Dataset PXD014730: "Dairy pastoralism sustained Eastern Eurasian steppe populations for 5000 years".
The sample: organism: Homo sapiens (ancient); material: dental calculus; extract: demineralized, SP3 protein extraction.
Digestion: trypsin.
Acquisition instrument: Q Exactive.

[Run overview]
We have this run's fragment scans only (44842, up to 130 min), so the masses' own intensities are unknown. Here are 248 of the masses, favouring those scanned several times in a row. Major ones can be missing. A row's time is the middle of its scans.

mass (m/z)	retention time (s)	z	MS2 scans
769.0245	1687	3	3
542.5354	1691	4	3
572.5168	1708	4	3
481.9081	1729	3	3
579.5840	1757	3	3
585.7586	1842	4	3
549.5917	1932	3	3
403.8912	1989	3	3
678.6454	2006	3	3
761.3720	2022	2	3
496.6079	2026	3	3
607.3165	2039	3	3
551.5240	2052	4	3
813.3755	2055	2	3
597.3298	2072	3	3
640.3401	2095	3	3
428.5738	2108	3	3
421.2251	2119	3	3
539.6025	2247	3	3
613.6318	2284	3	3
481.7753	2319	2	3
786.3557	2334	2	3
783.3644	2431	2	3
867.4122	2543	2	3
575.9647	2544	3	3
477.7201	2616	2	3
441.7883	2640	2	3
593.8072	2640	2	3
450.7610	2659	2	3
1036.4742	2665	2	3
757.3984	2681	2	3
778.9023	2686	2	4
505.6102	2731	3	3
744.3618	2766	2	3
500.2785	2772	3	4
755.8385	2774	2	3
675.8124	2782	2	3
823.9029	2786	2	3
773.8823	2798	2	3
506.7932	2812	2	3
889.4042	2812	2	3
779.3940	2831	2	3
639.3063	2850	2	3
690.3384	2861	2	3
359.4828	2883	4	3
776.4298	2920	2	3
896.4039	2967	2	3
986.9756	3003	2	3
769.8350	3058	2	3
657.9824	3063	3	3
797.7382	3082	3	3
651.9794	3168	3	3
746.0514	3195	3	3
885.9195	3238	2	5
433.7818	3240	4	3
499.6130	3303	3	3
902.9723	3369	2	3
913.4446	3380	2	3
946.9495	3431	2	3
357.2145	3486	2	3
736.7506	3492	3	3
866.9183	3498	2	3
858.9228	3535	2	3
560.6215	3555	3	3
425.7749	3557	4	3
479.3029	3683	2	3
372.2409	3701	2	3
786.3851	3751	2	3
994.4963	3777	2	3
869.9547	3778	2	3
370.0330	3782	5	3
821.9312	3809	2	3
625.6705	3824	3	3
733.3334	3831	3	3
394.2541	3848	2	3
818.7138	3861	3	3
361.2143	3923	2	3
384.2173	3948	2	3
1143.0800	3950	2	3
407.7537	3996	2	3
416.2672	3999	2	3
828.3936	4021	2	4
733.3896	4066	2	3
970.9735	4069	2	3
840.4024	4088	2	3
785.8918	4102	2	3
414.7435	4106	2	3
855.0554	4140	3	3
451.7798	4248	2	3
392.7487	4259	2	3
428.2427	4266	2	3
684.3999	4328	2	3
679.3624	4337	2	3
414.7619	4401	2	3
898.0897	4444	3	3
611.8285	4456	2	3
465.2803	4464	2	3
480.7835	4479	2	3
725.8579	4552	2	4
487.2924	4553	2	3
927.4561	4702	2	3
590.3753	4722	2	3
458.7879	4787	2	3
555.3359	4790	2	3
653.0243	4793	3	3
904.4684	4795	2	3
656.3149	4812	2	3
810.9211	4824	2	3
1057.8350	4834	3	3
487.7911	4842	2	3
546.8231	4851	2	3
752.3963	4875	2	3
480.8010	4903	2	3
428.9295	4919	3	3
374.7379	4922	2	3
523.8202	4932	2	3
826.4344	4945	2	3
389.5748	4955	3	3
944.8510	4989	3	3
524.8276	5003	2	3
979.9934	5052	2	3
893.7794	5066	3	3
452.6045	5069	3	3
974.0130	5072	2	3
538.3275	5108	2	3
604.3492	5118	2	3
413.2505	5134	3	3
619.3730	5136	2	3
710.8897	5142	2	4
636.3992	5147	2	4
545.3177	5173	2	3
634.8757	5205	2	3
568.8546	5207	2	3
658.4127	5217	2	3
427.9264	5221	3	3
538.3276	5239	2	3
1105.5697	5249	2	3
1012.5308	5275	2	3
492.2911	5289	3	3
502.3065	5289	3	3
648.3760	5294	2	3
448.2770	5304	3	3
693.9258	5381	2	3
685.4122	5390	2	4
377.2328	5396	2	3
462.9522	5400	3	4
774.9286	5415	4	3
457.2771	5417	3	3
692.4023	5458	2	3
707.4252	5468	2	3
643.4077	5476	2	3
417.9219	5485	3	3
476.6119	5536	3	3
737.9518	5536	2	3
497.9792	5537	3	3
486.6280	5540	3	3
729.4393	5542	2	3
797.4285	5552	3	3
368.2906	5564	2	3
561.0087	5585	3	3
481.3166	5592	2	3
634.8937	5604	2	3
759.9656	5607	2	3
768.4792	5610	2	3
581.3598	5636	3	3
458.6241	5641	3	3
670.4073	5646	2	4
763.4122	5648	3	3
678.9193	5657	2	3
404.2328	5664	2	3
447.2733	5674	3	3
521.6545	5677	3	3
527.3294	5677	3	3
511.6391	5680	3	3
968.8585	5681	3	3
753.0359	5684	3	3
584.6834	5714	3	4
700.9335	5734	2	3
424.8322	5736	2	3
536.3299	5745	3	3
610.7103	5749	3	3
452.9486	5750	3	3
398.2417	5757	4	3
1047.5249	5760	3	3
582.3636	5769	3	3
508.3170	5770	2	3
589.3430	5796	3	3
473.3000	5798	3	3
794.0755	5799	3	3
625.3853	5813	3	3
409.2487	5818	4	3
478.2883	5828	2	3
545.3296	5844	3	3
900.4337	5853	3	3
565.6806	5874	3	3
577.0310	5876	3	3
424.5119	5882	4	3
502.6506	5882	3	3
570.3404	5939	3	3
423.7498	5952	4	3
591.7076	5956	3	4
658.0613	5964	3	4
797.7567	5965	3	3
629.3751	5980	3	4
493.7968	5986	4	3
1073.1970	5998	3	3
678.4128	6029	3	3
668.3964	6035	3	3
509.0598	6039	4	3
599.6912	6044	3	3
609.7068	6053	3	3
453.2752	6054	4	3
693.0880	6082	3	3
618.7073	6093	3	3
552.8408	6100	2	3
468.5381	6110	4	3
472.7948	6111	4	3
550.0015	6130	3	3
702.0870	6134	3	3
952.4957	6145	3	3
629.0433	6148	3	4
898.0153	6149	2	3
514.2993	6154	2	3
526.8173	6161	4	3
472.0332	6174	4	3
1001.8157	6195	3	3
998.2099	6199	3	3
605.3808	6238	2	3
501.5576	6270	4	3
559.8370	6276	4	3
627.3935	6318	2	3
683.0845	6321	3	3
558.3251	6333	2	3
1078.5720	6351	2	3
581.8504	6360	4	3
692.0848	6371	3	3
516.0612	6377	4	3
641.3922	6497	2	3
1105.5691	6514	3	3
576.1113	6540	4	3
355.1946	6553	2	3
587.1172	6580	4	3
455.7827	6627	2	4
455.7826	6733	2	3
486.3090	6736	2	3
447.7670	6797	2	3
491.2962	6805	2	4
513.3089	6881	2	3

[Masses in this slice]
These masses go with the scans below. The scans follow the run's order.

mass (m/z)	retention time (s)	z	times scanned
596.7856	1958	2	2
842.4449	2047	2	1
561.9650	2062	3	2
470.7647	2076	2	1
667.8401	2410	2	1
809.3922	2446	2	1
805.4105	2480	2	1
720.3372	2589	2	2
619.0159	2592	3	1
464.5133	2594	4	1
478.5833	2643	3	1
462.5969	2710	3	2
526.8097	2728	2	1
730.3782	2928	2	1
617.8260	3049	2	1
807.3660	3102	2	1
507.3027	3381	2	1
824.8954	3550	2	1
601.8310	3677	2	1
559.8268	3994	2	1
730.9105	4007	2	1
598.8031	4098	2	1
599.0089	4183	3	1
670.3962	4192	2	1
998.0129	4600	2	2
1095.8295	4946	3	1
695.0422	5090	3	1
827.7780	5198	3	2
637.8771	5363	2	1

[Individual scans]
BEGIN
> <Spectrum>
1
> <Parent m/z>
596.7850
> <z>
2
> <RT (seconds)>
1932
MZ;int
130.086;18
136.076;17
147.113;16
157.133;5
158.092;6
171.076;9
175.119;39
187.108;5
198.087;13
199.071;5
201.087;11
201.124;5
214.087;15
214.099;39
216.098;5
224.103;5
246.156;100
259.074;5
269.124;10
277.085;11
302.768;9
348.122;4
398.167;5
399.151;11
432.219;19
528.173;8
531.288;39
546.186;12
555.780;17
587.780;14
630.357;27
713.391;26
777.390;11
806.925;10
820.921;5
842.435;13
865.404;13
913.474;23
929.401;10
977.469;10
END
Assignments: 175.12 [y1], 246.16 [y2], 432.22 [y4], 531.29 [y5], 630.36 [y6], 777.39 [y7], 977.47 [y9], 216.10 [b2], 158.09 [y1-17], 713.39 [y7-64], 842.44 [y8-64], 913.47 [y9-64], 198.09 [b2-18], 199.07 [b2-17], 269.12 [b3-18], 398.17 [b4-18], 399.15 [b4-17], 546.19 [b5-17], 929.40 [b9-18], 587.78 [precursor-18^2], 201.09 [int AE], 259.07 [int EM(ox)-18], 277.09 [int EM(ox)], 348.12 [int AEM(ox)]
Shortlist:
- QSAEM(ox)VVADAR - confident

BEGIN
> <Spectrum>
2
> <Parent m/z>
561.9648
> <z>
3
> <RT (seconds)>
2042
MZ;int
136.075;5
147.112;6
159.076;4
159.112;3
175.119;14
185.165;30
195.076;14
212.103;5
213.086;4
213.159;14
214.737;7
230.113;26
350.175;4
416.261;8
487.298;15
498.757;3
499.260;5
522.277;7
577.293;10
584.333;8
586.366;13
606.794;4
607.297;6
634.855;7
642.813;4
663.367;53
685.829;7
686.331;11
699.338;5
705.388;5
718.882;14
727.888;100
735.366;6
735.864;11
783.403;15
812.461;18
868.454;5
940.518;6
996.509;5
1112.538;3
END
Assignments: 175.12 [y1], 416.26 [y4], 487.30 [y5], 586.37 [y6], 812.46 [y8], 940.52 [y9], 584.33 [y11^2], 634.86 [y12^2], 663.37 [y13^2], 727.89 [y14^2], 230.11 [b2], 718.88 [y14-18^2], 783.40 [y15-17^2], 212.10 [b2-18], 213.09 [b2-17], 159.08 [int GT]
Shortlist:
- TQEGTARQPEVAGALR - confident

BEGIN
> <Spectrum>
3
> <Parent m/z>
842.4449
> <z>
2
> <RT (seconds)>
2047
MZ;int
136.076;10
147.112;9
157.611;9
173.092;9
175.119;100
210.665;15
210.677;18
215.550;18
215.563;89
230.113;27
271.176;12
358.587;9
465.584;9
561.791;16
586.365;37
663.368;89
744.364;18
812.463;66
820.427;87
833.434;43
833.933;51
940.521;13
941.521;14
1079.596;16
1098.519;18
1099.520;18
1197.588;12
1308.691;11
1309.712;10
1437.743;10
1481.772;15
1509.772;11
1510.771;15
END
Same neutral mass as scan 2, in a different charge state and at about the same time. Shared peaks include scan 2's b2, y1, y6, y8, y9 and y13^2.
Assignments: 175.12 [y1], 586.37 [y6], 812.46 [y8], 940.52 [y9], 663.37 [y13^2], 230.11 [b2], 744.36 [b7], 1098.52 [b10], 1197.59 [b11], 1509.77 [b15], 271.18 [y2-17], 1079.60 [y10-17], 1308.69 [y13-17], 1437.74 [y14-17], 1481.77 [a15], 833.43 [precursor-18^2], 833.93 [precursor-17^2], 173.09 [int TA], 941.52 [y9+i], 1099.52 [b10+i], 1510.77 [b15+i]
Shortlist:
- TQEGTARQPEVAGALR - fairly confident

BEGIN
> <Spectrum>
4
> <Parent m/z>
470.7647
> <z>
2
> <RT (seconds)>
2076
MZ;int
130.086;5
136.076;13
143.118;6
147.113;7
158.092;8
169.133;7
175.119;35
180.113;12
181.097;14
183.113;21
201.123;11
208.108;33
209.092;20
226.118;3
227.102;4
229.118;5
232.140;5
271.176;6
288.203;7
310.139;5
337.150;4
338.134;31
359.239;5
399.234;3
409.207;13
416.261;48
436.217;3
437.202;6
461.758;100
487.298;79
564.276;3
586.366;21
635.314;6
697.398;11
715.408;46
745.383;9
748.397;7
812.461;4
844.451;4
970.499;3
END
Relative to scan 2, the neutral mass is about 743.36 Da lighter. Recurring here: that scan's y1, y4, y5, y6 and y8.
Assignments: 175.12 [y1], 288.20 [y2], 359.24 [y3], 416.26 [y4], 487.30 [y5], 586.37 [y6], 715.41 [y7], 812.46 [y8], 226.12 [b2], 158.09 [y1-17], 271.18 [y2-17], 399.23 [y4-17], 697.40 [y7-18], 208.11 [b2-18], 209.09 [b2-17], 337.15 [b3-18], 338.13 [b3-17], 436.22 [b4-18], 437.20 [b4-17], 564.28 [b6-18], 635.31 [b7-18], 748.40 [b8-18], 461.76 [precursor-18^2], 201.12 [int EV-28], 227.10 [int PE], 229.12 [int EV]
Shortlist:
- QPEVAGALR - confident

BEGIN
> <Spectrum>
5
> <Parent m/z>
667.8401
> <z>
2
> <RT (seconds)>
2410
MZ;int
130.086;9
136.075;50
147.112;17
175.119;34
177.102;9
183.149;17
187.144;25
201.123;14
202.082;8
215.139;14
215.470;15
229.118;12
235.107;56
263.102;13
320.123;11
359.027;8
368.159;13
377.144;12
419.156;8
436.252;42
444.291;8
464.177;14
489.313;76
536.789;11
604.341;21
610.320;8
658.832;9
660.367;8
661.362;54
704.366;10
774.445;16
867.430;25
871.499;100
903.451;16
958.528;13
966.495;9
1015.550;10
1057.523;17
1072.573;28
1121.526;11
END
Assignments: 147.11 [y1], 489.31 [y4], 604.34 [y5], 661.36 [y6], 774.45 [y7], 871.50 [y8], 436.25 [y8^2], 958.53 [y9], 1015.55 [y10], 1072.57 [y11], 536.79 [y11^2], 610.32 [y12^2], 263.10 [b2], 320.12 [b3], 377.14 [b4], 464.18 [b5], 130.09 [y1-17], 235.11 [a2], 658.83 [precursor-18^2], 202.08 [int GGS]
Shortlist:
- DFGGSPIGN(deam)SRVK - confident

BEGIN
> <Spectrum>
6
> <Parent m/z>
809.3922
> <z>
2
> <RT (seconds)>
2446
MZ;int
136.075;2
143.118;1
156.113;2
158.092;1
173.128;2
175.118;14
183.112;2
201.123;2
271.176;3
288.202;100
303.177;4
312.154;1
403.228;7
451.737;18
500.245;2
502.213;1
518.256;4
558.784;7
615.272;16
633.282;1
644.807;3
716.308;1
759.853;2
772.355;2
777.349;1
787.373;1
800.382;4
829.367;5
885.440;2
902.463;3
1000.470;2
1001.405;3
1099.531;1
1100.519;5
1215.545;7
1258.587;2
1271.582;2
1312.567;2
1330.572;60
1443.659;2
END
Assignments: 175.12 [y1], 288.20 [y2], 403.23 [y3], 518.26 [y4], 633.28 [y5], 1100.52 [b11], 1215.55 [b12], 1330.57 [b13], 1443.66 [b14], 158.09 [y1-17], 271.18 [y2-17], 500.25 [y4-18], 615.27 [y5-18], 1312.57 [b13-18], 800.38 [precursor-18^2]
Shortlist:
- GVN(deam)IKDASAQDDDIR - doubtful
- GVNIKDASAQ(deam)DDDIR - doubtful
Positional isomers that this scan does not fully resolve.

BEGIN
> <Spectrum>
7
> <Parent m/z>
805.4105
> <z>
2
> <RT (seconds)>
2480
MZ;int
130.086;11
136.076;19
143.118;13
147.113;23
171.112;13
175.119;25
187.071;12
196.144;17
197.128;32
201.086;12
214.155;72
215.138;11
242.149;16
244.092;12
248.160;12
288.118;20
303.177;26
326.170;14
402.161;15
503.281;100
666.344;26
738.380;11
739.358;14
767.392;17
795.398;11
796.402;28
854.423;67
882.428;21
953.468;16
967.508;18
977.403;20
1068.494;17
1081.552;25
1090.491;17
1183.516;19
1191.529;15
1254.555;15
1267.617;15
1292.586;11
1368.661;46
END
Assignments: 147.11 [y1], 248.16 [y2], 503.28 [y5], 666.34 [y6], 767.39 [y7], 854.42 [y8], 967.51 [y9], 1081.55 [y10], 1267.62 [y12], 1368.66 [y13], 242.15 [b2], 130.09 [y1-17], 326.17 [b3-17], 738.38 [b7-18], 739.36 [b7-17], 214.16 [a2], 796.40 [precursor-18^2], 187.07 [int GE], 197.13 [int IT-18], 215.14 [int IT], 244.09 [int EN], 288.12 [int TGE], 402.16 [int TGEN], 136.08 [imm(Y)]
Shortlist:
- QITGENISTYPSATK - confident

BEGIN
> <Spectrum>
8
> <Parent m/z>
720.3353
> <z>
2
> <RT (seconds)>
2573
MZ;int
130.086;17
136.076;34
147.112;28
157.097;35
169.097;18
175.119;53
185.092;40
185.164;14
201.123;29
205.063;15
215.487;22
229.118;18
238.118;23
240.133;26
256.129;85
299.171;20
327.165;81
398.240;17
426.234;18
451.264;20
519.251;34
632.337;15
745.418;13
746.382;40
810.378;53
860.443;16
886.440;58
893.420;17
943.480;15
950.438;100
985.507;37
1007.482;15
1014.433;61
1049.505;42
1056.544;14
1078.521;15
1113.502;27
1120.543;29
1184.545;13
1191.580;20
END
Assignments: 175.12 [y1], 810.38 [y6], 1014.43 [y8], 1113.50 [y9], 1184.55 [y10], 185.09 [b2], 256.13 [b3], 327.17 [b4], 426.23 [b5], 893.42 [y7-64], 950.44 [y8-64], 1049.51 [y9-64], 1120.54 [y10-64], 1191.58 [y11-64], 238.12 [b3-18], 157.10 [a2], 299.17 [a4], 398.24 [a5], 240.13 [int PAA]
Shortlist:
- SPAAVGM(ox)PM(diox)DLFR - fairly confident

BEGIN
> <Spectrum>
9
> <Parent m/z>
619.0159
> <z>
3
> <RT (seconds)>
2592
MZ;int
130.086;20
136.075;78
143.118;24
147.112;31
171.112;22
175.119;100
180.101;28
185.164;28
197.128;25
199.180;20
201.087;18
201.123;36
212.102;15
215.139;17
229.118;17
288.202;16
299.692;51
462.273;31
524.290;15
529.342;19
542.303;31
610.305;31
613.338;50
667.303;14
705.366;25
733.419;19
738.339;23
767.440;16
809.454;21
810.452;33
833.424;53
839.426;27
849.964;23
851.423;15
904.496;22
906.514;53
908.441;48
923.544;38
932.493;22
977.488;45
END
Assignments: 175.12 [y1], 299.69 [y5^2], 923.54 [y8], 462.27 [y8^2], 849.96 [y16^2], 542.30 [b6], 705.37 [b7], 833.42 [b8], 932.49 [b9], 809.45 [y7-17], 906.51 [y8-17], 524.29 [b6-18], 904.50 [a9], 613.34 [precursor-17^3], 197.13 [int VP], 201.12 [int VE-28], 229.12 [int VE], 136.08 [imm(Y)]
Shortlist:
- RVGGATYQVPVEVRPAR - fairly confident

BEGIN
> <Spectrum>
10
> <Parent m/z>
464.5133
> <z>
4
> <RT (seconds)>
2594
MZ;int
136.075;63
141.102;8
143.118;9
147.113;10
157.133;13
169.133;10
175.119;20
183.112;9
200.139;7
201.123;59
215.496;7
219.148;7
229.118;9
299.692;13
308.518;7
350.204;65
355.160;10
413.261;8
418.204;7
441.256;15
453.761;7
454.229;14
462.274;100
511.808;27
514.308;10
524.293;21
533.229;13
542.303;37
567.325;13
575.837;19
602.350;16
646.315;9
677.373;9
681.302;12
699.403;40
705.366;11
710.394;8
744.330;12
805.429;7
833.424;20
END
Same neutral mass as scan 9, in a different charge state and at about the same time. Recurring here: that scan's b6, b7, b8, y1, y5^2 and y8^2.
Assignments: 175.12 [y1], 299.69 [y5^2], 462.27 [y8^2], 308.52 [y8^3], 511.81 [y9^2], 575.84 [y10^2], 441.26 [b5], 542.30 [b6], 705.37 [b7], 833.42 [b8], 710.39 [y6-17], 453.76 [y8-17^2], 567.33 [y10-17^2], 524.29 [b6-18], 413.26 [a5], 514.31 [a6], 677.37 [a7], 805.43 [a8], 201.12 [int VE-28], 229.12 [int VE], 136.08 [imm(Y)]
Shortlist:
- RVGGATYQVPVEVRPAR - confident

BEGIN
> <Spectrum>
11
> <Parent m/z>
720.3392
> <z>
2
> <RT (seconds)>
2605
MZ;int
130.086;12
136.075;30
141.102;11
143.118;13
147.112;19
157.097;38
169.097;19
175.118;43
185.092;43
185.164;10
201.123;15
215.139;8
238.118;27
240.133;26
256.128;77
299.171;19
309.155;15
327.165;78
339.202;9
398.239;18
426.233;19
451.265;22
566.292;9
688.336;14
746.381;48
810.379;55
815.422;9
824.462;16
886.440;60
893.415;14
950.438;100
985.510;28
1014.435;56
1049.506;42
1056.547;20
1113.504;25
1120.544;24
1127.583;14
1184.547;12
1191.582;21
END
The same precursor as scan 8. Recurring here: scan 8's b3, b4, b5, y1, y6, y8, y9 and y10.
Assignments: 175.12 [y1], 810.38 [y6], 1014.44 [y8], 1113.50 [y9], 1184.55 [y10], 185.09 [b2], 256.13 [b3], 327.17 [b4], 426.23 [b5], 893.42 [y7-64], 950.44 [y8-64], 1049.51 [y9-64], 1120.54 [y10-64], 1191.58 [y11-64], 238.12 [b3-18], 309.16 [b4-18], 566.29 [b7-64], 157.10 [a2], 299.17 [a4], 398.24 [a5], 688.34 [precursor-64^2], 141.10 [int PA-28], 169.10 [int PA], 240.13 [int PAA], 339.20 [int PAAV]
Shortlist:
- SPAAVGM(ox)PM(diox)DLFR - fairly confident

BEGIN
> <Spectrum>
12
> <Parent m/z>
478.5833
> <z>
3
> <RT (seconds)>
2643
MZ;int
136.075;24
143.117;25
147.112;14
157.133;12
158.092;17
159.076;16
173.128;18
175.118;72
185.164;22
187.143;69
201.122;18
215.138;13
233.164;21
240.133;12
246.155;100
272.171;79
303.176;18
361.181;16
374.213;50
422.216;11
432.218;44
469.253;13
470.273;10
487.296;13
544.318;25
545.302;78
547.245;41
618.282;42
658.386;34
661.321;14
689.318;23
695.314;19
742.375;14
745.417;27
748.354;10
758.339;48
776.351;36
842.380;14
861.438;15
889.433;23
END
Assignments: 175.12 [y1], 246.16 [y2], 361.18 [y3], 432.22 [y4], 745.42 [y7], 547.25 [b5], 618.28 [b6], 689.32 [b7], 158.09 [y1-17], 303.18 [a3], 661.32 [a7]
Shortlist:
- RSSSEAATLVADAR - leaning
- RSSSEAATVLADAR - doubtful
Two adjacent residues could be the other way round.

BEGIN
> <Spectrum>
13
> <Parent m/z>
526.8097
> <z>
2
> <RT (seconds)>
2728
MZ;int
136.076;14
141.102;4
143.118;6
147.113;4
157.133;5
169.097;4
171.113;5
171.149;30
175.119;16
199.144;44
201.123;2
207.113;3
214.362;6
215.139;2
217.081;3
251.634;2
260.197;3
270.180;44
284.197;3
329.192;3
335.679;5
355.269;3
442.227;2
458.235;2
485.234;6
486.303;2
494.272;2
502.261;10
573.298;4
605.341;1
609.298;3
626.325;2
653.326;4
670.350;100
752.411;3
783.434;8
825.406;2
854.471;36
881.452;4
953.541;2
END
Assignments: 175.12 [y1], 502.26 [y4], 573.30 [y5], 670.35 [y6], 335.68 [y6^2], 783.43 [y7], 854.47 [y8], 953.54 [y9], 199.14 [b2], 270.18 [b3], 485.23 [y4-17], 653.33 [y6-17], 171.15 [a2], 141.10 [int PA-28], 143.12 [int VA-28], 169.10 [int PA], 171.11 [int VA], 284.20 [int VAL]
Shortlist:
- VVALPAPTER - confident

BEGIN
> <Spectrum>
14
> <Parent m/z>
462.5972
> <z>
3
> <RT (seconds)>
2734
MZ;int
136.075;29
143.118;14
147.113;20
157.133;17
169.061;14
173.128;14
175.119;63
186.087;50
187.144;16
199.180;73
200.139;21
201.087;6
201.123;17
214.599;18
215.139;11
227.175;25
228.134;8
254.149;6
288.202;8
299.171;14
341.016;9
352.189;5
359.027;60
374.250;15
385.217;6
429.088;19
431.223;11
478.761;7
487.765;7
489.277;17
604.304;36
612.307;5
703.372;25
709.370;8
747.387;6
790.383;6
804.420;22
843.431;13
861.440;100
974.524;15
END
Assignments: 175.12 [y1], 374.25 [y3], 489.28 [y4], 604.30 [y5], 703.37 [y6], 352.19 [y6^2], 804.42 [y7], 861.44 [y8], 431.22 [y8^2], 974.52 [y9], 487.77 [y9^2], 227.18 [b2], 843.43 [y8-18], 478.76 [y9-18^2], 199.18 [a2], 173.13 [int TV-28], 186.09 [int AN], 200.14 [int AK], 201.12 [int TV], 228.13 [int NI], 299.17 [int LAN]
Shortlist:
- LLANIGTVDDAKR - confident

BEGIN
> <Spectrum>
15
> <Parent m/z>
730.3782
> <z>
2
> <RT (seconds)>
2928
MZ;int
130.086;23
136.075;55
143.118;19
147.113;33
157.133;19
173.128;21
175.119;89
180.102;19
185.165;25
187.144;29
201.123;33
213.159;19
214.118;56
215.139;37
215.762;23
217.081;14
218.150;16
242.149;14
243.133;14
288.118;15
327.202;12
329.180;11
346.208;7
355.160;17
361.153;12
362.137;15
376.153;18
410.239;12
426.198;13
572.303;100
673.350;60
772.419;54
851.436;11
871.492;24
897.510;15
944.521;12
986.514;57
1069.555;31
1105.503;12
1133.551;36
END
Assignments: 147.11 [y1], 218.15 [y2], 346.21 [y3], 572.30 [y5], 673.35 [y6], 772.42 [y7], 871.49 [y8], 986.51 [y9], 1133.55 [y10], 214.12 [b3], 327.20 [b4], 130.09 [y1-17], 201.12 [y2-17], 329.18 [y3-17], 1069.56 [y10-64], 410.24 [b5-64], 185.17 [int VI-28], 213.16 [int VI], 355.16 [int PEQ], 362.14 [int M(ox)DV], 376.15 [int IM(ox)D], 426.20 [int PEQA]
Shortlist:
- GGVIM(ox)DVVTPEQAK - confident

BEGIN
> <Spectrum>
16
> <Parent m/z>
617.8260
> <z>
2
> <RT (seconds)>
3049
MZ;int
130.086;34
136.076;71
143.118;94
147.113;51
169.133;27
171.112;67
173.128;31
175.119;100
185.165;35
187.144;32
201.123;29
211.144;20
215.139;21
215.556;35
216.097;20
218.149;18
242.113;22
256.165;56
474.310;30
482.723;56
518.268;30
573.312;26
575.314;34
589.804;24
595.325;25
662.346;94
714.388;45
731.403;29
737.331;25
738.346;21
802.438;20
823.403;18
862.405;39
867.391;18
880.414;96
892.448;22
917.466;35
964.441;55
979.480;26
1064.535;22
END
Assignments: 175.12 [y1], 575.31 [y5], 662.35 [y6], 880.41 [y7], 979.48 [y8], 256.17 [b3], 862.41 [y7-18]
Shortlist:
- AALVW(diox)SVETAR - fairly confident

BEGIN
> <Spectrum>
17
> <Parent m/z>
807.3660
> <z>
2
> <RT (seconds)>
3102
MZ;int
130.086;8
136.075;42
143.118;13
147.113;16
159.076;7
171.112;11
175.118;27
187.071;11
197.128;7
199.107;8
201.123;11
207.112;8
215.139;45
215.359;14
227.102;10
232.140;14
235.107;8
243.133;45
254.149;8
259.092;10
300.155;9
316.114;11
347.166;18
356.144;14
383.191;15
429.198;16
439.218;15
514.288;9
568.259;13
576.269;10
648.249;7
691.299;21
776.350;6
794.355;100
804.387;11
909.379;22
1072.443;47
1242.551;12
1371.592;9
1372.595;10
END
Assignments: 147.11 [y1], 439.22 [y3], 568.26 [y4], 794.36 [y6], 909.38 [y7], 1072.44 [y8], 1242.55 [y10], 1371.59 [y11], 243.13 [b2], 429.20 [b4], 130.09 [y1-17], 776.35 [y6-18], 215.14 [a2], 143.12 [int GI-28], 159.08 [int EG-28], 171.11 [int GI], 187.07 [int EG], 199.11 [int PE-28], 227.10 [int PE], 259.09 [int EE], 300.16 [int EGI], 316.11 [int EEG], 356.14 [int PEE], 648.25 [int PEEYE], 136.08 [imm(Y)], 1372.60 [y11+i]
Shortlist:
- IEEGIYDPEEYEK - confident

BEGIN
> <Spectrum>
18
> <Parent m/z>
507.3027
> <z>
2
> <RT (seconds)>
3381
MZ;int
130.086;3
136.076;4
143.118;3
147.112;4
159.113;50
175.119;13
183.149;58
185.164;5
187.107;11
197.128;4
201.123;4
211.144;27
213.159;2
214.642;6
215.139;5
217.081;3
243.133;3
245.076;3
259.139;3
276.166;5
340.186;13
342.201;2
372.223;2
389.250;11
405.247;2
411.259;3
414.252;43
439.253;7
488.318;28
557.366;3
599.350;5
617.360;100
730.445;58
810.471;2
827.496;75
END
Assignments: 175.12 [y1], 276.17 [y2], 389.25 [y3], 488.32 [y4], 617.36 [y5], 730.45 [y6], 827.50 [y7], 414.25 [y7^2], 187.11 [b2], 259.14 [y2-17], 372.22 [y3-17], 599.35 [y5-18], 810.47 [y7-17], 405.25 [y7-18^2], 159.11 [a2], 183.15 [int PL-28], 185.16 [int VI-28], 197.13 [int VP], 211.14 [int PL], 213.16 [int VI], 215.14 [int IT], 243.13 [int LE], 340.19 [int PLE], 342.20 [int LEV], 439.25 [int VPLE]
Shortlist:
- SVPLEVITR - confident

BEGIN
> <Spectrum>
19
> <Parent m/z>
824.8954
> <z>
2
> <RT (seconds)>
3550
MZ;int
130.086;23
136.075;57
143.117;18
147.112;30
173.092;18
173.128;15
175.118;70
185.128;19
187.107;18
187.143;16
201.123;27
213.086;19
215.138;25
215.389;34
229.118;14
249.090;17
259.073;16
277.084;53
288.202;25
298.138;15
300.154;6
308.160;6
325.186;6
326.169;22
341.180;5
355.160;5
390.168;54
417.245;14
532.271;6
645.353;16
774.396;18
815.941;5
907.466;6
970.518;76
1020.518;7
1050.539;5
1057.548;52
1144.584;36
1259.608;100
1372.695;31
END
Assignments: 175.12 [y1], 288.20 [y2], 417.25 [y3], 532.27 [y4], 645.35 [y5], 774.40 [y6], 970.52 [y8], 1057.55 [y9], 1144.58 [y10], 1259.61 [y11], 1372.70 [y12], 277.08 [b2], 390.17 [b3], 213.09 [b2-64], 259.07 [b2-18], 326.17 [b3-64], 249.09 [a2], 201.12 [int LD-28], 229.12 [int LD]
Shortlist:
- M(ox)ELDSSPVEIDELR - confident

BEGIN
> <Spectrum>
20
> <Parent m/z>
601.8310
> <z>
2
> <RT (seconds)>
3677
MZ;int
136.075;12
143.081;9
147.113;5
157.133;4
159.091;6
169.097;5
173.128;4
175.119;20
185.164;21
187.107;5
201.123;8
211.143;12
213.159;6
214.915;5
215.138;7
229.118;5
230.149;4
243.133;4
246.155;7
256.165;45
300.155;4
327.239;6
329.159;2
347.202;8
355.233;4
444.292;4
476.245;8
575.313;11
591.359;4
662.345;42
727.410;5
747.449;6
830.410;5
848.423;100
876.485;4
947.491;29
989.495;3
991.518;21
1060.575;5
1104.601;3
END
Compared with scan 16, the neutral mass is about 31.99 Da lighter. The peaks in common include that scan's b3, y1, y5 and y6. Shifted by that mass: that scan's y7 to 848.42, y8 to 947.49.
Assignments: 175.12 [y1], 246.16 [y2], 347.20 [y3], 476.25 [y4], 575.31 [y5], 662.35 [y6], 848.42 [y7], 947.49 [y8], 1060.58 [y9], 143.08 [b2], 256.17 [b3], 355.23 [b4], 727.41 [b7], 830.41 [y7-18], 327.24 [a4], 169.10 [int SV-18], 185.16 [int LV-28], 187.11 [int SV], 201.12 [int VE-28], 213.16 [int LV], 229.12 [int VE], 159.09 [imm(W)]
Shortlist:
- AALVWSVETAR - confident

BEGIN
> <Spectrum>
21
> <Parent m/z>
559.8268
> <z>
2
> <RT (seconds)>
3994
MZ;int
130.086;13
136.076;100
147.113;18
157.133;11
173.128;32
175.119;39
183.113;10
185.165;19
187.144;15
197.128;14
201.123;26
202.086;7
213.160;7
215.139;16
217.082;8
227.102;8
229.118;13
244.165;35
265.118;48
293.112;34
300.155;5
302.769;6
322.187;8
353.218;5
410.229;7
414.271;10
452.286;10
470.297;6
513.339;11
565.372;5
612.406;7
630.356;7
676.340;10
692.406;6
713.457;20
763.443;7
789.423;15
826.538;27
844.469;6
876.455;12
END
Assignments: 147.11 [y1], 244.17 [y2], 414.27 [y4], 513.34 [y5], 612.41 [y6], 713.46 [y7], 826.54 [y8], 293.11 [b2], 130.09 [y1-17], 265.12 [a2], 173.13 [int TV-28], 183.11 [int TV-18], 187.14 [int LT-28], 197.13 [int LT-18], 201.12 [int TV], 215.14 [int LT], 136.08 [imm(Y)]
Shortlist:
- YELTVVGLPK - confident

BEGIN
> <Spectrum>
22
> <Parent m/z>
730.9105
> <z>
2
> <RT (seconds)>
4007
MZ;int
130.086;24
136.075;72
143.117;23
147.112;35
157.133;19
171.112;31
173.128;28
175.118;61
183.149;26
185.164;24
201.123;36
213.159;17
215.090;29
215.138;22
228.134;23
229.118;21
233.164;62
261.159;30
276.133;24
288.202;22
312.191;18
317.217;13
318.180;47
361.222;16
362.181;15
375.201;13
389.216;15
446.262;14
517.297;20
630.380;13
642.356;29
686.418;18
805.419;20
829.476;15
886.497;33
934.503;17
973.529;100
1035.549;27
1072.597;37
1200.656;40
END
Assignments: 147.11 [y1], 317.22 [y3], 446.26 [y4], 517.30 [y5], 630.38 [y6], 829.48 [y8], 886.50 [y9], 973.53 [y10], 1072.60 [y11], 1200.66 [y13], 261.16 [b2], 318.18 [b3], 389.22 [b4], 130.09 [y1-17], 233.16 [a2], 361.22 [a4], 143.12 [int AV-28], 171.11 [int AV], 228.13 [int GAV], 276.13 [int FGA], 375.20 [int FGAV]
Shortlist:
- LFGAVSGAQIAEAVK - confident

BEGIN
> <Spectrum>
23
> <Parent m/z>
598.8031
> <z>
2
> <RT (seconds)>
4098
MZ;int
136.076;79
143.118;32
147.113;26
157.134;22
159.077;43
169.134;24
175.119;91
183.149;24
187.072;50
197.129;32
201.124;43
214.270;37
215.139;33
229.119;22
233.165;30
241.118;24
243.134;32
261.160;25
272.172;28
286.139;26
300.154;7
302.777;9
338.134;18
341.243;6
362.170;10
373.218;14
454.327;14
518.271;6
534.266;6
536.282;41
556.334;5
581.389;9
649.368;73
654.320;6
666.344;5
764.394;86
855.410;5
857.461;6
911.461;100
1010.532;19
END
Assignments: 175.12 [y1], 272.17 [y2], 373.22 [y3], 536.28 [y4], 649.37 [y5], 764.39 [y6], 911.46 [y7], 1010.53 [y8], 187.07 [b2], 286.14 [b3], 518.27 [y4-18], 159.08 [a2], 201.12 [int DI-28], 229.12 [int DI], 362.17 [int VFD], 136.08 [imm(Y)]
Shortlist:
- DAVFDIYTPR - confident

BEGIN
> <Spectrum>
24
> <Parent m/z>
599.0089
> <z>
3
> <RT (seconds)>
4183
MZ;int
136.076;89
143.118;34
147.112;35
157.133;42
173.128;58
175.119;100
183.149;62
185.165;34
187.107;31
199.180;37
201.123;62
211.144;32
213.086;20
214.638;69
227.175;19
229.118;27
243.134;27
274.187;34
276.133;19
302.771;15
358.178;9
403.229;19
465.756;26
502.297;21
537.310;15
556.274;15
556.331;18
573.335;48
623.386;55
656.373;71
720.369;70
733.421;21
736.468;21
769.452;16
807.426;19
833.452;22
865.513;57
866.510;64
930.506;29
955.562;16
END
Assignments: 175.12 [y1], 274.19 [y2], 403.23 [y3], 502.30 [y4], 573.34 [y5], 720.37 [y6], 833.45 [y7], 930.51 [y8], 465.76 [y8^2], 623.39 [b6], 736.47 [b7], 865.51 [b8], 656.37 [y6-64], 769.45 [y7-64], 866.51 [y8-64], 358.18 [int PIM(ox)]
Shortlist:
- KANPVLLEPIM(ox)AVEVR - confident

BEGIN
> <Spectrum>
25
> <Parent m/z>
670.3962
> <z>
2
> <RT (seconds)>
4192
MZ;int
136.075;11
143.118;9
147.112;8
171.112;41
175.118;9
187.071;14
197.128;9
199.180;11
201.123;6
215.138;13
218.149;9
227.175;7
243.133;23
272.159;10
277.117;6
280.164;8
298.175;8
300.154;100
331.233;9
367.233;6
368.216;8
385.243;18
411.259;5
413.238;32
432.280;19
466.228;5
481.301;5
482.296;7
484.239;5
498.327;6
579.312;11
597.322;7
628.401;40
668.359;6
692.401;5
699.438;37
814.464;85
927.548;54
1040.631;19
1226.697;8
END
Assignments: 147.11 [y1], 218.15 [y2], 331.23 [y3], 432.28 [y4], 628.40 [y6], 699.44 [y7], 814.46 [y8], 927.55 [y9], 1040.63 [y10], 1226.70 [y12], 171.11 [b2], 300.15 [b3], 413.24 [b4], 201.12 [y2-17], 143.12 [a2], 272.16 [a3], 385.24 [a4], 187.07 [int GE], 197.13 [int PV], 199.18 [int LI-28], 215.14 [int TL], 227.18 [int LI], 243.13 [int EL], 280.16 [int PVT-18], 298.18 [int PVT], 411.26 [int PVTL], 482.30 [int PVTLA]
Shortlist:
- LGELIDAPVTLAK - confident

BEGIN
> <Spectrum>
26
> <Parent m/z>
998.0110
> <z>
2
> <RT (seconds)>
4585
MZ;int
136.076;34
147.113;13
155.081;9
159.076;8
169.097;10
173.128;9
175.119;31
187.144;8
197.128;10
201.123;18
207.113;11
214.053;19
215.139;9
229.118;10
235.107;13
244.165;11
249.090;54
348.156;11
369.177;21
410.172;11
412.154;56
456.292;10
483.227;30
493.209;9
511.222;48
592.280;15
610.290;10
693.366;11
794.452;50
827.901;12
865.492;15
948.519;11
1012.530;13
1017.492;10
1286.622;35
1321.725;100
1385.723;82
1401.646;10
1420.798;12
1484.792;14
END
Assignments: 175.12 [y1], 456.29 [y4], 794.45 [y8], 865.49 [y9], 1012.53 [y10], 1385.72 [y13], 693.37 [y13^2], 1484.79 [y14], 249.09 [b2], 412.15 [b3], 511.22 [b4], 610.29 [b5], 948.52 [y10-64], 1321.73 [y13-64], 1420.80 [y14-64], 348.16 [b3-64], 493.21 [b4-18], 592.28 [b5-18], 483.23 [a4], 155.08 [int PG], 169.10 [int AP], 197.13 [int VP], 410.17 [int M(ox)YV], 136.08 [imm(Y)]
Shortlist:
- TM(ox)YVVPYLM(ox)APPGSPLAR - confident

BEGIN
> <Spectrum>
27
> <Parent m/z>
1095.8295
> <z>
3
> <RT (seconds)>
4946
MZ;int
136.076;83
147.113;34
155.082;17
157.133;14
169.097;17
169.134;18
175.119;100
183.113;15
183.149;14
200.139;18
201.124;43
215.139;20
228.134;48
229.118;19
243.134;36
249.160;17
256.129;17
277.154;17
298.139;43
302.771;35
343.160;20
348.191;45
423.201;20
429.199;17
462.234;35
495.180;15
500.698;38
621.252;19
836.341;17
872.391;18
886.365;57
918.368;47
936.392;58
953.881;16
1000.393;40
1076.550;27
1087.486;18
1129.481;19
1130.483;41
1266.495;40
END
Assignments: 175.12 [y1], 423.20 [y3], 1000.39 [y8], 500.70 [y8^2], 918.37 [y16^2], 953.88 [y17^2], 277.15 [b2], 348.19 [b3], 1076.55 [b10], 936.39 [y8-64], 886.37 [y16-64^2], 249.16 [a2], 228.13 [int GVA], 256.13 [int PGT], 298.14 [int PEA], 343.16 [int PGTS], 462.23 [int YAIN], 621.25 [int PGTSYD], 136.08 [imm(Y)]
Shortlist:
- LYAINPEAGFFGVAPGTSYDTNPM(diox)AMDTM(ox)R - doubtful
- LYAINPEAGFFGVAPGTSYDTNPMAM(diox)DTM(ox)R - doubtful
Positional isomers that this scan does not fully resolve.

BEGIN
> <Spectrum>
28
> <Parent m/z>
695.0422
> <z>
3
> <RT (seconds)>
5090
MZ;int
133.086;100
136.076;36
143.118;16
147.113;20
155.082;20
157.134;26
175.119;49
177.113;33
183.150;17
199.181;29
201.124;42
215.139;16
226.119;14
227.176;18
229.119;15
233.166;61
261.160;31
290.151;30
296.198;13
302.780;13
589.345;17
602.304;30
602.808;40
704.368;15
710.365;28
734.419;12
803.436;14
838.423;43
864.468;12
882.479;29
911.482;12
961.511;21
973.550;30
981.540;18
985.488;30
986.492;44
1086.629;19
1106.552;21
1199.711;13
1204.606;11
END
Assignments: 175.12 [y1], 589.35 [y5], 704.37 [y6], 803.44 [y7], 973.55 [y9], 1086.63 [y10], 1199.71 [y11], 911.48 [y16^2], 261.16 [b2], 233.17 [a2]
Shortlist:
- FLAEQFM(ox)LLGIVDKQTGR as its M+1 isotope - fairly confident

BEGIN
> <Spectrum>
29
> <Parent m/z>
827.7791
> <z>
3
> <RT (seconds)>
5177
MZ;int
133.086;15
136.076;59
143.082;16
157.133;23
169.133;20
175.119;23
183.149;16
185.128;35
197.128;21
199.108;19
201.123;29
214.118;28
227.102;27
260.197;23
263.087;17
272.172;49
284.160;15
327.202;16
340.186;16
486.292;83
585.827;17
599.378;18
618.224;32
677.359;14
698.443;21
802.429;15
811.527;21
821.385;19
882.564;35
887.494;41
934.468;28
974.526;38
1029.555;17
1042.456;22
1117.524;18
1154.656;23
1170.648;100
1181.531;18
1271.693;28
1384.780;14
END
Assignments: 677.36 [y6], 887.49 [y8], 974.53 [y9], 1170.65 [y11], 585.83 [y11^2], 1271.69 [y12], 1384.78 [y13], 185.13 [b2], 821.39 [b8], 934.47 [b9], 157.13 [a2], 284.16 [int PVS], 136.08 [imm(Y)]
Shortlist:
- IASMGFDVLYLTPVSPIGTTN(deam)RK - leaning

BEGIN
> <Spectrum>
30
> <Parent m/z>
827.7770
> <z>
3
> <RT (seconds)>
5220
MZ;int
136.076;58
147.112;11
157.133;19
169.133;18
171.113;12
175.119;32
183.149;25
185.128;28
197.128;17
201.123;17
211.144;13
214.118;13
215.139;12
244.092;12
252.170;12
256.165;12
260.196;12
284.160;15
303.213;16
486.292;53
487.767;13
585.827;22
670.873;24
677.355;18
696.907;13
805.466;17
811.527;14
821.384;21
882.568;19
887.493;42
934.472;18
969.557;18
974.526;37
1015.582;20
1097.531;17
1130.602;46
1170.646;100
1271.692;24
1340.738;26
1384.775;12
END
Assignments: 147.11 [y1], 303.21 [y2], 677.36 [y6], 887.49 [y8], 974.53 [y9], 487.77 [y9^2], 1170.65 [y11], 585.83 [y11^2], 1271.69 [y12], 1384.78 [y13], 185.13 [b2], 821.38 [b8], 934.47 [b9], 1097.53 [b10], 157.13 [a2], 169.13 [int PV-28], 171.11 [int IG], 183.15 [int PI-28], 197.13 [int PV], 211.14 [int PI], 215.14 [int LT], 284.16 [int PVS], 136.08 [imm(Y)]
Shortlist:
- IASMGFDVLYLTPVSPIGTTN(deam)RK - confident

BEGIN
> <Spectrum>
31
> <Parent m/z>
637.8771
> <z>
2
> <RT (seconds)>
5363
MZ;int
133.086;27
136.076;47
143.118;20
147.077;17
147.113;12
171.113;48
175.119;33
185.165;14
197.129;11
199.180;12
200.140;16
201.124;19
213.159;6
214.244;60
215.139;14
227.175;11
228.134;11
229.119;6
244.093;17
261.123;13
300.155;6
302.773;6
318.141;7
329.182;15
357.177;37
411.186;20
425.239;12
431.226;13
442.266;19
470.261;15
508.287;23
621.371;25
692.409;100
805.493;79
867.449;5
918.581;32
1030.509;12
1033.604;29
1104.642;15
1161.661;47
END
Assignments: 175.12 [y1], 508.29 [y4], 621.37 [y5], 692.41 [y6], 805.49 [y7], 918.58 [y8], 1033.60 [y9], 1104.64 [y10], 1161.66 [y11], 171.11 [b2], 357.18 [b4], 470.26 [b5], 143.12 [a2], 329.18 [a4], 442.27 [a5], 199.18 [int LI-28], 201.12 [int LS], 227.18 [int LI], 229.12 [int DL], 244.09 [int GAD], 300.16 [int ADL]
Shortlist:
- IGADLIALSFVR - confident

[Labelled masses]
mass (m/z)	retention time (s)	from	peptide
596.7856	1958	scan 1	QSAEM(ox)VVADAR
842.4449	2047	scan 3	TQEGTARQPEVAGALR
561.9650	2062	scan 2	TQEGTARQPEVAGALR
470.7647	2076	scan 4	QPEVAGALR
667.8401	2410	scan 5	DFGGSPIGN(deam)SRVK
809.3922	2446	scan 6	GVN(deam)IKDASAQDDDIR (only a guess)
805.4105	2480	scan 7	QITGENISTYPSATK
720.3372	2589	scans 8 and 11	SPAAVGM(ox)PM(diox)DLFR
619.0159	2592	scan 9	RVGGATYQVPVEVRPAR
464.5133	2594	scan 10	RVGGATYQVPVEVRPAR
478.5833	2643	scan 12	RSSSEAATLVADAR (uncertain)
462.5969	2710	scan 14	LLANIGTVDDAKR
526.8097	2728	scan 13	VVALPAPTER
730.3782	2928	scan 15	GGVIM(ox)DVVTPEQAK
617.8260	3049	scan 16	AALVW(diox)SVETAR
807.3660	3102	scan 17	IEEGIYDPEEYEK
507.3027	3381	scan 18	SVPLEVITR
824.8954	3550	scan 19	M(ox)ELDSSPVEIDELR
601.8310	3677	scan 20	AALVWSVETAR
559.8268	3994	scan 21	YELTVVGLPK
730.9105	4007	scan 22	LFGAVSGAQIAEAVK
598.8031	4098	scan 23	DAVFDIYTPR
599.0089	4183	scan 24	KANPVLLEPIM(ox)AVEVR
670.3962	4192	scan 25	LGELIDAPVTLAK
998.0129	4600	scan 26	TM(ox)YVVPYLM(ox)APPGSPLAR
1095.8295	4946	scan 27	LYAINPEAGFFGVAPGTSYDTNPM(diox)AMDTM(ox)R (only a guess)
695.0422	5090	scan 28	FLAEQFM(ox)LLGIVDKQTGR as its M+1 isotope
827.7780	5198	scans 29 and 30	IASMGFDVLYLTPVSPIGTTN(deam)RK
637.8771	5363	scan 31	IGADLIALSFVR